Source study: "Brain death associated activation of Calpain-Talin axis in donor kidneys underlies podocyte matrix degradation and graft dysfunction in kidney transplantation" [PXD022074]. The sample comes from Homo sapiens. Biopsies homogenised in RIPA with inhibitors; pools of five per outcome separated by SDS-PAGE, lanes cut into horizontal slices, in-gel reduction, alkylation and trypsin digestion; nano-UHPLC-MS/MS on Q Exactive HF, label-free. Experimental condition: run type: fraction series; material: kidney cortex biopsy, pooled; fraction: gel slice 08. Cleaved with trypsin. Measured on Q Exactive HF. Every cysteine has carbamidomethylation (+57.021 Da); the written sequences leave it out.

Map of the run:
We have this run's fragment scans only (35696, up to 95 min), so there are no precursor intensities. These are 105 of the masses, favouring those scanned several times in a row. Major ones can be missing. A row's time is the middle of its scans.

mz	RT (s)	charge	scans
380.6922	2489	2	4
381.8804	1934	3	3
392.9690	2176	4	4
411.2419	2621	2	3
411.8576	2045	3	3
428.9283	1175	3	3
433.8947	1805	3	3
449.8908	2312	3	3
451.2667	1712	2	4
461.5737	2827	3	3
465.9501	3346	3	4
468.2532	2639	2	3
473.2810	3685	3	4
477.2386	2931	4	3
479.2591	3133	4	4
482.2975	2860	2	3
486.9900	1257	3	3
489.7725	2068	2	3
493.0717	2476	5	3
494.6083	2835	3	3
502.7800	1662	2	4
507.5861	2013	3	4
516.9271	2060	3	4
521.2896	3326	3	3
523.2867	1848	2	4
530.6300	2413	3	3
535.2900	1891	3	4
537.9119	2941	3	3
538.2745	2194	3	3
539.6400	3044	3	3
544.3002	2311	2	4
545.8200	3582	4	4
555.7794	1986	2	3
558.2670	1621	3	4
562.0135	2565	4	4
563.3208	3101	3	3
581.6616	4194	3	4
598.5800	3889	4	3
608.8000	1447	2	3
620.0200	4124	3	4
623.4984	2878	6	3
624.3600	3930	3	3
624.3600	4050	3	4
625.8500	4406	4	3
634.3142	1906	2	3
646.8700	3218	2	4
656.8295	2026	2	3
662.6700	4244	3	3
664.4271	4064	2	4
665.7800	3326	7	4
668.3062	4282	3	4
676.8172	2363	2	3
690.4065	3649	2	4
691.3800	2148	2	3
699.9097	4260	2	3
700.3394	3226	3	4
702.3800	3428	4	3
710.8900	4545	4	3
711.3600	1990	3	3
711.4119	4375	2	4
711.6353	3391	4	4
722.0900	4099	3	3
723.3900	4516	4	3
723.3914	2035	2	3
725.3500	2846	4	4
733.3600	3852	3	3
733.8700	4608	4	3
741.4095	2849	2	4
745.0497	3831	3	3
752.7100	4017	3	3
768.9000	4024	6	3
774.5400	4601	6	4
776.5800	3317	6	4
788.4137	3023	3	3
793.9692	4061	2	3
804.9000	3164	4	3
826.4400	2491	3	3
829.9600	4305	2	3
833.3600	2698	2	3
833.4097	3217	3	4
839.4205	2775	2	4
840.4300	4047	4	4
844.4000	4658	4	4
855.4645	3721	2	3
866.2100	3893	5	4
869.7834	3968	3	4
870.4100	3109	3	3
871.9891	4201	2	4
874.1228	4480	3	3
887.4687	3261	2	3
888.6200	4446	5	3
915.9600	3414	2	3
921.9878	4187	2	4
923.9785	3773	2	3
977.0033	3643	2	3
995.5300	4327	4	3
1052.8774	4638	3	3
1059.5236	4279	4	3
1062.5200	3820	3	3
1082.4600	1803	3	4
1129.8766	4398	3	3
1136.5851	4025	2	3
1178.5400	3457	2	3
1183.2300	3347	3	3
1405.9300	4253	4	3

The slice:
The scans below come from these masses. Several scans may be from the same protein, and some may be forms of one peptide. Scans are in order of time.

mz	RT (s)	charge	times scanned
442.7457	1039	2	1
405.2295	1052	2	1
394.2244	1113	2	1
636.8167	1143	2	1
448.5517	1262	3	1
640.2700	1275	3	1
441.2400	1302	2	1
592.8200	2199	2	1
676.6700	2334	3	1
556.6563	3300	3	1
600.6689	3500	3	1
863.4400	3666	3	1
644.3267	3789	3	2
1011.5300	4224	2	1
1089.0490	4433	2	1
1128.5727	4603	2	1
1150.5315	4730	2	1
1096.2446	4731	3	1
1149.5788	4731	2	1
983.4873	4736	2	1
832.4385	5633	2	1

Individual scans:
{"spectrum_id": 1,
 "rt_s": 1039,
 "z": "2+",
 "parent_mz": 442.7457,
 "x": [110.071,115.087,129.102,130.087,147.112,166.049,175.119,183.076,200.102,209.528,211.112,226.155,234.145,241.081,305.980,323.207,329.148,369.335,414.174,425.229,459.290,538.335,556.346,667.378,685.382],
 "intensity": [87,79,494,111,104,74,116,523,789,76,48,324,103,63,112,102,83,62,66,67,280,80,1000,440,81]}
What it could be:
#1 AQEPPKSK	99%
Protein: AP-2 complex subunit alpha-2 (AP2A2, O94973) (or a close relative)
Peak identities: 129.10 y1-H2O, 130.09 y1-NH3, 147.11 y1, 183.08 b2-NH3, 200.10 b2, 226.16 int PK, 234.15 y2, 323.21 int PPK, 329.15 b3, 459.29 y4, 538.34 y5-H2O, 556.35 y5, 667.38 y6-H2O, 685.38 y6

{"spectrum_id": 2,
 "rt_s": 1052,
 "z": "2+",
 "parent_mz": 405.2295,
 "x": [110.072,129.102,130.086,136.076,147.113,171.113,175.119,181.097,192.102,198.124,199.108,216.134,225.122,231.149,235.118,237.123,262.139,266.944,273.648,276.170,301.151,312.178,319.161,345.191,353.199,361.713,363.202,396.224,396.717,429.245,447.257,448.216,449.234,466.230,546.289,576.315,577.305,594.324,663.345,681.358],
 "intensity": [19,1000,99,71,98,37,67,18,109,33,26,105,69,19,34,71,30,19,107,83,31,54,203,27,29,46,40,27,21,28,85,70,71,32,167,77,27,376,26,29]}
What it could be:
#1 SKFKGDK	99%
Protein: AP-2 complex subunit alpha-2 (AP2A2, O94973) (or a close relative)
Peak identities: 129.10 y1-H2O, 130.09 y1-NH3, 147.11 y1, 198.12 b2-H2O, 199.11 b2-NH3, 216.13 b2, 262.14 y2, 276.17 int KF, 301.15 y3-H2O, 319.16 y3, 345.19 b3-H2O, 353.20 y6-NH3++, 361.71 y6++, 363.20 b3, 396.22 parent-H2O++, 396.72 parent-NH3++, 429.25 y4-H2O, 447.26 y4, 448.22 int FKGD, 576.32 y5-H2O, 594.32 y5, 663.35 b6

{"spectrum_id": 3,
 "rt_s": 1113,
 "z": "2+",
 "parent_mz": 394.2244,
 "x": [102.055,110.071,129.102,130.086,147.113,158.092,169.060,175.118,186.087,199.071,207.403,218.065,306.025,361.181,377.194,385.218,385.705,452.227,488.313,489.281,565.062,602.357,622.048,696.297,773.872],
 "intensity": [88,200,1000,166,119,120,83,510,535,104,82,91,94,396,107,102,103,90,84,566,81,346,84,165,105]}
What it could be:
#1 ANIKGER	95%
Protein: Ubiquitin carboxyl-terminal hydrolase 16 (USP16, Q9Y5T5)
Peak identities: 102.06 imm(E), 158.09 a2, 169.06 b2-NH3, 175.12 y1, 186.09 b2, 361.18 y3, 385.22 parent-H2O++, 385.71 parent-NH3++, 489.28 y4, 602.36 y5

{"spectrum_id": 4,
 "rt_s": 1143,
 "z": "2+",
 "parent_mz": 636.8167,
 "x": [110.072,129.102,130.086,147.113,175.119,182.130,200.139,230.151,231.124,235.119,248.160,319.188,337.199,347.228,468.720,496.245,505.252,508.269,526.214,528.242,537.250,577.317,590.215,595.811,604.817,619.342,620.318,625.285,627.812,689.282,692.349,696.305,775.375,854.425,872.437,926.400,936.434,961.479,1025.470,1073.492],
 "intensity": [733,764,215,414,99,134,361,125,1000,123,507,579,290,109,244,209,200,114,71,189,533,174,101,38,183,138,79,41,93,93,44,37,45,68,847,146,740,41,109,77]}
What it could be:
#1 AKHPM[+15.9949]DTEVTK	99%
Protein: AP-2 complex subunit alpha-2 (AP2A2, O94973)
Peak identities: 110.07 imm(H), 129.10 y1-H2O, 130.09 y1-NH3, 147.11 y1, 182.13 b2-H2O, 200.14 b2, 230.15 y2-H2O, 235.12 int HP, 248.16 y2, 319.19 b3-H2O, 337.20 b3, 347.23 y3, 468.72 y8++, 505.25 y9-CH4SO++, 528.24 y9-H2O++, 537.25 y9++, 577.32 y5, 590.22 int PM[+15.9949]DTE, 604.82 parent-CH4SO++, 627.81 parent-H2O++, 689.28 int PM[+15.9949]DTEV, 692.35 y6, 872.44 y8-CH4SO, 926.40 b8, 936.43 y8, 961.48 b9-CH4SO, 1025.47 b9, 1073.49 y9

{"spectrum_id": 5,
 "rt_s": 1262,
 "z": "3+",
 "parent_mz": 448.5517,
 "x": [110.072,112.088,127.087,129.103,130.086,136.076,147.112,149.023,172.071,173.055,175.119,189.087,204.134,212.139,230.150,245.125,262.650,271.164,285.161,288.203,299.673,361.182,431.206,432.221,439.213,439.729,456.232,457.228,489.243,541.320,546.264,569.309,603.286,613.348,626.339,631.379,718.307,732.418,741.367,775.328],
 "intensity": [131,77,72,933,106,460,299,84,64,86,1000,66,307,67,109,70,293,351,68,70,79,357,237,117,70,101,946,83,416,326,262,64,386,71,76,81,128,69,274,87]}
What it could be:
#1 ARGGNIGDGGGAADR	99%
Protein: Transitional endoplasmic reticulum ATPase (VCP, P55072)
Peak identities: 112.09 imm(R-NH3), 172.07 int GN, 173.06 int GD, 175.12 y1, 245.13 y5++, 285.16 b6++, 361.18 y3, 432.22 y4, 456.23 b5, 489.24 y5, 541.32 a6, 546.26 y6, 569.31 b6, 603.29 y7, 626.34 b7, 718.31 y8, 741.37 b8, 775.33 y9

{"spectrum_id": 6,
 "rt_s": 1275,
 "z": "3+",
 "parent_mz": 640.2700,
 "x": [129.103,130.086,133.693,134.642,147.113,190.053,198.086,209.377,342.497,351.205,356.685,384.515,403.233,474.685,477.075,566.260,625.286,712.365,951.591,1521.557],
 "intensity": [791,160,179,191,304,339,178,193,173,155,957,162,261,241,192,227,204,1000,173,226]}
What it could be: no peptide assigned

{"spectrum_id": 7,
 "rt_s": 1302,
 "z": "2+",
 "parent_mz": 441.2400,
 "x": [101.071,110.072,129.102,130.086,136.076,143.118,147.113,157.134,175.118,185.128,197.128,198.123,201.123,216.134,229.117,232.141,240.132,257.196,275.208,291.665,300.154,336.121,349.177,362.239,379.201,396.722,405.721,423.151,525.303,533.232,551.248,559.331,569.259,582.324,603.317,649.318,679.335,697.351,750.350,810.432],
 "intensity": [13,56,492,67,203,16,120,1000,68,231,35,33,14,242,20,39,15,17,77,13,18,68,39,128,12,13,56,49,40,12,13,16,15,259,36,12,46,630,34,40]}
What it could be:
#1 ALDGYSKK	99%
Protein: AP-2 complex subunit alpha-2 (AP2A2, O94973) (or a close relative)
Peak identities: 129.10 y1-H2O, 130.09 y1-NH3, 136.08 imm(Y), 147.11 y1, 157.13 a2, 185.13 b2, 198.12 int SK-H2O, 201.12 int LD-CO, 216.13 int SK, 229.12 int LD, 257.20 y2-H2O, 275.21 y2, 291.67 y5++, 300.15 b3, 336.12 int DGY, 349.18 y6++, 362.24 y3, 405.72 y7++, 423.15 int DGYS, 525.30 y4, 582.32 y5, 679.34 y6-H2O, 697.35 y6, 810.43 y7

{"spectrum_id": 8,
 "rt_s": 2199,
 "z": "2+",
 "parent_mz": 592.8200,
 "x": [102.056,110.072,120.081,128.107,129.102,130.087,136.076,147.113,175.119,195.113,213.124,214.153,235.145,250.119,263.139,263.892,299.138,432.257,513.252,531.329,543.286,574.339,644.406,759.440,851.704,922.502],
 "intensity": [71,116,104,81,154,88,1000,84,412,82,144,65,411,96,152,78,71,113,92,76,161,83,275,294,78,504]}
What it could be:
#1 VYYDLVKER	99%
Protein: 2-oxoglutarate dehydrogenase-like, mitochondrial (OGDHL, Q9ULD0)
Peak identities: 102.06 imm(E), 136.08 imm(Y), 175.12 y1, 235.15 a2, 263.14 b2, 432.26 y3, 531.33 y4, 543.29 y8++, 644.41 y5, 759.44 y6, 922.50 y7

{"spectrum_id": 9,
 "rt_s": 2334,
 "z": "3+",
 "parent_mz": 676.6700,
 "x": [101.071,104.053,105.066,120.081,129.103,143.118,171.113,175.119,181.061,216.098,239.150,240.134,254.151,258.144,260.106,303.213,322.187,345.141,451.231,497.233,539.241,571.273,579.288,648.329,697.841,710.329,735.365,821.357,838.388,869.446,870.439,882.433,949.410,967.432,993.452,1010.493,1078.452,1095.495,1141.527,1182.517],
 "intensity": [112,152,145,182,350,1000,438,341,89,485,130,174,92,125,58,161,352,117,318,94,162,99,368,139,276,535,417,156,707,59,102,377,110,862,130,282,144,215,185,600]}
What it could be:
#1 QKFETPGVMQFSSEEKR	99%
Protein: 2-oxoglutarate dehydrogenase-like, mitochondrial (OGDHL, Q9ULD0)
Peak identities: 101.07 a1, 104.05 imm(M), 120.08 imm(F), 175.12 y1, 239.15 b2-H2O, 240.13 b2-NH3, 254.15 int PGV, 303.21 y2, 497.23 y8-NH3++, 571.27 y9++, 648.33 y5, 697.84 y12++, 735.37 y6, 869.45 b8-H2O, 870.44 b8-NH3, 882.43 y7, 1010.49 y8, 1141.53 y9
Probable co-eluting peptide: GISQEQMQEFR [z=2] - 171.11 b2, 258.14 b3, 322.19 y2, 451.23 y3, 579.29 y4, 710.33 y5, 838.39 y6, 967.43 y7, 1095.50 y8, 1182.52 y9

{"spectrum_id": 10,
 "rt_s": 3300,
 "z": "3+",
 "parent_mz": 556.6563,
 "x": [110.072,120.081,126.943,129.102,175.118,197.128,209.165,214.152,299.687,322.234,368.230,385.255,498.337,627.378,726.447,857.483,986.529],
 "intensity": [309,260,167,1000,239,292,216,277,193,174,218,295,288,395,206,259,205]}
What it could be:
#1 QLAQIKEMVELPLR	99%
Protein: Transitional endoplasmic reticulum ATPase (VCP, P55072)
Peak identities: 175.12 y1, 214.15 a2, 368.23 y3-NH3, 385.26 y3, 498.34 y4, 627.38 y5, 726.45 y6, 857.48 y7, 986.53 y8

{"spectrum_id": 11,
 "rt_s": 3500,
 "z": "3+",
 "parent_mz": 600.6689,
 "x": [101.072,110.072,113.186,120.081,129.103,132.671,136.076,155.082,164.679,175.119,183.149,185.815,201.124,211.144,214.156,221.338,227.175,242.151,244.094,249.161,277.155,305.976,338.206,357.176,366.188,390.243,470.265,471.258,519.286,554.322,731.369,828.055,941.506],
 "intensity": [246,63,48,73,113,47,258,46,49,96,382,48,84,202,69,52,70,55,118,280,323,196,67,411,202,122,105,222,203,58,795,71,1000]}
What it could be:
#1 LDQLIYIPLPDEKSR	99%
Protein: Transitional endoplasmic reticulum ATPase (VCP, P55072)
Peak identities: 101.07 imm(Q), 136.08 imm(Y), 175.12 y1, 183.15 int IP-CO, 201.12 a2, 211.14 int IP, 214.16 int QL-CO, 227.18 int LI, 242.15 int QL, 244.09 int DQ, 249.16 int IY-CO, 277.16 int IY, 357.18 b3, 366.19 y6++, 390.24 y3, 470.27 b4, 471.26 y8++, 519.29 y4, 731.37 y6, 941.51 y8

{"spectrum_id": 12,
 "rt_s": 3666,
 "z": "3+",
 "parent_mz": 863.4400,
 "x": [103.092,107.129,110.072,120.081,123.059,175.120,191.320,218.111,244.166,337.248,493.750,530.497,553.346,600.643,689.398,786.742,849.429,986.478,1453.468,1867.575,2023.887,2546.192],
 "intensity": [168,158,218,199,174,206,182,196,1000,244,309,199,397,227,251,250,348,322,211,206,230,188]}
What it could be:
#1 NDLASRNPTFMGLALHCIASVGSR isolated at M+1	55%
Protein: AP-2 complex subunit alpha-2 (AP2A2, O94973), if the peptide is right
Peak identities: 110.07 imm(H), 120.08 imm(F), 175.12 y1, 493.75 y9++, 689.40 y7, 849.43 y8

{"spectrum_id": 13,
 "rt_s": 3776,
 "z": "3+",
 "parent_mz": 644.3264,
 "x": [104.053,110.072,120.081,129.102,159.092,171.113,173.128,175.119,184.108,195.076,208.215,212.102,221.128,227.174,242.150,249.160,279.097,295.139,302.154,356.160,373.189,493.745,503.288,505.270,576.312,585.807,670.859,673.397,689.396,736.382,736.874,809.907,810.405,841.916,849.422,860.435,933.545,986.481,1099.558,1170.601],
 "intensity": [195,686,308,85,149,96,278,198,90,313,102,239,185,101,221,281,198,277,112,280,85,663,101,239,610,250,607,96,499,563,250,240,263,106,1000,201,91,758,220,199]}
What it could be:
#1 NPTFMGLALHCIASVGSR	99%
Protein: AP-2 complex subunit alpha-2 (AP2A2, O94973)
Peak identities: 104.05 imm(M), 110.07 imm(H), 120.08 imm(F), 171.11 int GL, 175.12 y1, 184.11 a2, 195.08 b2-NH3, 212.10 b2, 242.15 int GLA, 295.14 b3-H2O, 302.15 int MGL, 373.19 int MGLA, 493.75 y9++, 505.27 y5, 576.31 y6, 585.81 y11++, 670.86 y13++, 689.40 y7, 736.38 y14++, 809.91 y15++, 810.41 y15++ iso1, 849.42 y8, 860.44 y16++, 986.48 y9, 1099.56 y10, 1170.60 y11

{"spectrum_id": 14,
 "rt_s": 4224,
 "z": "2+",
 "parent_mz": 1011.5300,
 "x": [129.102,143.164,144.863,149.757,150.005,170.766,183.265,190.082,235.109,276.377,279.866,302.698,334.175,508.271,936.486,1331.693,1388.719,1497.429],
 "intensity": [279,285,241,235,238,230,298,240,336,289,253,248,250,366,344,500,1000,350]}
What it could be:
#1 AYVATQGPLANTVIDFWR	90%
Protein: Tyrosine-protein phosphatase non-receptor type 12 (PTPN12, Q05209)
Peak identities: 235.11 b2, 334.18 b3, 508.27 y3, 936.49 y7, 1331.69 y11, 1388.72 y12

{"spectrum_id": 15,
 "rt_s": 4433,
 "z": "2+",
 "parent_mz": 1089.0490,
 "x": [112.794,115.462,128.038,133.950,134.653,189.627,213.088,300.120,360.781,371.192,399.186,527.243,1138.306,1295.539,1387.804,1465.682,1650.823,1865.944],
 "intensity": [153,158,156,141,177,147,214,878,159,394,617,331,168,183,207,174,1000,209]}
What it could be:
#1 SPDVQPISASAAYILSEICR	30%
Protein: Ras GTPase-activating protein 2 (RASA2, Q15283), if the peptide is right
Peak identities: 213.09 int PD, 300.12 b3, 371.19 a4, 399.19 b4, 527.24 b5, 1650.82 y15

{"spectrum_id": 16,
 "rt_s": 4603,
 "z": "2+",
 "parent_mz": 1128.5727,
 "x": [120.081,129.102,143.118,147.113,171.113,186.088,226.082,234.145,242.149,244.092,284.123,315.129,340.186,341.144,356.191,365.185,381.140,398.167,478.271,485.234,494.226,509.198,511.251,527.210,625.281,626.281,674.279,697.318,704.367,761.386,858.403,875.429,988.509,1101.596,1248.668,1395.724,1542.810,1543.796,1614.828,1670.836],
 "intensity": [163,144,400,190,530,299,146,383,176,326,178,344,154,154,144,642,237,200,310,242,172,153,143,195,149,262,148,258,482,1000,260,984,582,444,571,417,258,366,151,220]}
What it could be:
#1 AVANETGAFFFLINGPEIMSK	99%
Protein: Transitional endoplasmic reticulum ATPase (VCP, P55072)
Peak identities: 120.08 imm(F), 129.10 y1-H2O, 143.12 a2, 147.11 y1, 171.11 b2, 186.09 int AN, 226.08 int NE-H2O, 234.15 y2, 242.15 b3, 244.09 int NE, 284.12 int GPE, 315.13 int ANE, 340.19 int PEI, 356.19 b4, 365.19 y3, 398.17 int NGPE, 478.27 y4, 485.23 b5, 626.28 b7-NH3, 697.32 b8-NH3, 704.37 y6, 761.39 y7, 858.40 y8-NH3, 875.43 y8, 988.51 y9, 1101.60 y10, 1248.67 y11, 1395.72 y12, 1542.81 y13, 1670.84 y15

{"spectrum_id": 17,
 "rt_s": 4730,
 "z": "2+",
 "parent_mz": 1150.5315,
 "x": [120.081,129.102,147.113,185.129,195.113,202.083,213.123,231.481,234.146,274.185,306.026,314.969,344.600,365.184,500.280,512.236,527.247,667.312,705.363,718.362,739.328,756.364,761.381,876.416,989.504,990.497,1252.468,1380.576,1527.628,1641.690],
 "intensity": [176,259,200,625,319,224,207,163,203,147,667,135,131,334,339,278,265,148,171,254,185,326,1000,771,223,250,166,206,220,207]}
What it could be:
#1 SNIMTLLFQCMQDSMPEVR	90%
Protein: Transportin-2 (TNPO2, O14787)
Peak identities: 120.08 imm(F), 202.08 b2, 274.19 y2, 500.28 y4, 718.36 y6, 1380.58 y11, 1527.63 y12

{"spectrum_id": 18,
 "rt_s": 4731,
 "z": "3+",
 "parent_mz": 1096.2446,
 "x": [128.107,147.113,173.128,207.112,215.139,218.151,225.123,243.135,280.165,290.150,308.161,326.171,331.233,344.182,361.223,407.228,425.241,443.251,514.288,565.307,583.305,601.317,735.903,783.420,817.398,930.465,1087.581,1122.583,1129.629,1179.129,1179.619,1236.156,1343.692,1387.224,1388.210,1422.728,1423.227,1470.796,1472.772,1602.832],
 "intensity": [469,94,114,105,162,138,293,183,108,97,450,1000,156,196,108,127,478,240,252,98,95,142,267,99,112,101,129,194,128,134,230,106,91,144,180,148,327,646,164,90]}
What it could be:
#1 [+42.0106]-LSTVASTDILATVLEEMPPFPERESSILAK	40%
Protein: AP-2 complex subunit alpha-2 (AP2A2, O94973), if the peptide is right
Peak identities: 128.11 a1, 147.11 y1, 215.14 a2, 218.15 y2, 225.12 b2-H2O, 243.14 b2, 326.17 b3-H2O, 331.23 y3, 344.18 b3, 425.24 b4-H2O, 443.25 b4, 514.29 b5, 565.31 y10++, 583.31 b6-H2O, 601.32 b6, 735.90 y13++, 817.40 b8, 930.47 b9, 1122.58 y20++, 1129.63 y10, 1179.13 y21++, 1343.69 y24++, 1387.22 y25++, 1422.73 y26++, 1423.23 y26++ iso1, 1470.80 y13

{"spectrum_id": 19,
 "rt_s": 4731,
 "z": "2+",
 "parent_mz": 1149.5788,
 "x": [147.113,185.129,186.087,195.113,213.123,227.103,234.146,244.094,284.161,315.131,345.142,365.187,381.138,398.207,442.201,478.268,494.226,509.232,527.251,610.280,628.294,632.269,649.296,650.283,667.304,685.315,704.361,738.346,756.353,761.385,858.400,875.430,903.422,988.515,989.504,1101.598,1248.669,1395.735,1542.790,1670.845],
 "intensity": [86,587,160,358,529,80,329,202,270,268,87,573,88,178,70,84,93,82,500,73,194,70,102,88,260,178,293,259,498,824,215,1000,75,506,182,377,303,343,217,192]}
Compared with scan 16, this peptide measures about 42.01 Da heavier. The peaks in common include scan 16's y7, y8, y9, y10, y11, y12, y13 and y15. Shifted by that mass: scan 16's b2 to 213.12, b3 to 284.16, b4 to 398.21, b5 to 527.25.
What it could be:
#1 [+42.0106]-AVANETGAFFFLINGPEIMSK	85%
Protein: Transitional endoplasmic reticulum ATPase (VCP, P55072)
Peak identities: 147.11 y1, 185.13 a2, 186.09 int AN, 195.11 b2-H2O, 213.12 b2, 227.10 int PE, 234.15 y2, 244.09 int NE, 284.16 b3, 315.13 int ANE, 345.14 int NET, 365.19 y3, 398.21 b4, 478.27 y4, 509.23 b5-H2O, 527.25 b5, 610.28 b6-H2O, 628.29 b6, 667.30 b7-H2O, 685.32 b7, 704.36 y6, 738.35 b8-H2O, 756.35 b8, 761.39 y7, 858.40 y8-NH3, 875.43 y8, 903.42 b9, 988.52 y9, 1101.60 y10, 1248.67 y11, 1395.74 y12, 1542.79 y13, 1670.85 y15

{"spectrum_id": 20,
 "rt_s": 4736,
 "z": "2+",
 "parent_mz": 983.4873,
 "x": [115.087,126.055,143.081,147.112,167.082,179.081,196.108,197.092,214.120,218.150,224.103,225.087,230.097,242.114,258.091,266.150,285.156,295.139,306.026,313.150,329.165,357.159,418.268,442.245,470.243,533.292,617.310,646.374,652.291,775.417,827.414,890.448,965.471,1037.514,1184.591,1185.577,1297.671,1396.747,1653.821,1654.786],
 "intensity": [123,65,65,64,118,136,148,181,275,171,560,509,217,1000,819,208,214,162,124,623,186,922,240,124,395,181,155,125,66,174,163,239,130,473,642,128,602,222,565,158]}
What it could be:
#1 [+42.0106]-QAAPCVLFFDELDSIAK	55%
Protein: Transitional endoplasmic reticulum ATPase (VCP, P55072), if the peptide is right
Peak identities: 143.08 a1, 147.11 y1, 214.12 a2, 218.15 y2, 224.10 b2-H2O, 225.09 b2-NH3, 230.10 int PC-CO, 242.11 b2, 258.09 int PC, 285.16 a3, 295.14 b3-H2O, 313.15 b3, 357.16 int PCV, 418.27 y4, 470.24 int PCVL, 533.29 y5, 617.31 int PCVLF, 646.37 y6, 775.42 y7, 827.41 y14++, 890.45 y8, 1037.51 y9, 1184.59 y10, 1297.67 y11, 1396.75 y12, 1653.82 y14

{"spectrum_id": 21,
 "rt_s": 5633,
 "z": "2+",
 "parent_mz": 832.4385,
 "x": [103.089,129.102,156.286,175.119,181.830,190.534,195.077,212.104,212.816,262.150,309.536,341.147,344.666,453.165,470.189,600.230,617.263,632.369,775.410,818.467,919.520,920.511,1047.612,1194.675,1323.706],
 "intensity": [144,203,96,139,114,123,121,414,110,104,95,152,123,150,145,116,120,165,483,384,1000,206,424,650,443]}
What it could be:
#1 NPEEFKTSVSLAVSR	99%
Protein: AP-2 complex subunit alpha-2 (AP2A2, O94973)
Peak identities: 175.12 y1, 195.08 b2-NH3, 212.10 b2, 262.15 y2, 341.15 b3, 453.17 b4-NH3, 470.19 b4, 600.23 b5-NH3, 617.26 b5, 632.37 y6, 775.41 y14++, 818.47 y8, 919.52 y9, 1047.61 y10, 1194.68 y11, 1323.71 y12

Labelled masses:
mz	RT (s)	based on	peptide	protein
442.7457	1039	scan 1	AQEPPKSK	AP2A2 (or a close relative)
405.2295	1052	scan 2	SKFKGDK	AP2A2 (or a close relative)
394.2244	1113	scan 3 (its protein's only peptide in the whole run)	ANIKGER	USP16 (rests on one peptide)
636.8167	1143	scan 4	AKHPM[+15.9949]DTEVTK	AP2A2
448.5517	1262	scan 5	ARGGNIGDGGGAADR	VCP
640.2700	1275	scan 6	unknown	-
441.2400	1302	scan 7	ALDGYSKK	AP2A2 (or a close relative)
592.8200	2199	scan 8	VYYDLVKER	OGDHL
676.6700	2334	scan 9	QKFETPGVMQFSSEEKR	OGDHL
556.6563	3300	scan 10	QLAQIKEMVELPLR	VCP
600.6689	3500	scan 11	LDQLIYIPLPDEKSR	VCP
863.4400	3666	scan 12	NDLASRNPTFMGLALHCIASVGSR isolated at M+1 (uncertain)	AP2A2, if the peptide is right
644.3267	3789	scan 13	NPTFMGLALHCIASVGSR	AP2A2
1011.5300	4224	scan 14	AYVATQGPLANTVIDFWR	PTPN12
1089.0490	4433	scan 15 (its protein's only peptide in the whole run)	SPDVQPISASAAYILSEICR (only a guess)	RASA2, if the peptide is right (rests on one peptide)
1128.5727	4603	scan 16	AVANETGAFFFLINGPEIMSK	VCP
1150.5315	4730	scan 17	SNIMTLLFQCMQDSMPEVR	TNPO2
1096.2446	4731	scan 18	[+42.0106]-LSTVASTDILATVLEEMPPFPERESSILAK (only a guess)	AP2A2, if the peptide is right
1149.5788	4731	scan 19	[+42.0106]-AVANETGAFFFLINGPEIMSK	VCP
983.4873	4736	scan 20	[+42.0106]-QAAPCVLFFDELDSIAK (uncertain)	VCP, if the peptide is right
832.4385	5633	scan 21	NPEEFKTSVSLAVSR	AP2A2

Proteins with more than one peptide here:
- Scans 1, 2, 4, 7, 13 and 21: 6 peptides of AP-2 complex subunit alpha-2 (AP2A2, O94973). These scans cover residues 42-56, 124-141, 218-232, 290-297 and 857-867 of its 939 residues. 3 of the peptides could also come from a close relative. Scans 12 and 18 may belong here too.
- Scans 5, 10, 11, 16 and 19: 4 peptides of Transitional endoplasmic reticulum ATPase (VCP, P55072). These scans cover residues 212-225, 257-277, 585-599 and 639-653 of its 806 residues. Scan 20 may belong here too.
- Scans 8 and 9: 2 peptides of 2-oxoglutarate dehydrogenase-like, mitochondrial (OGDHL, Q9ULD0). These scans cover residues 223-239 and 894-902 of its 1010 residues.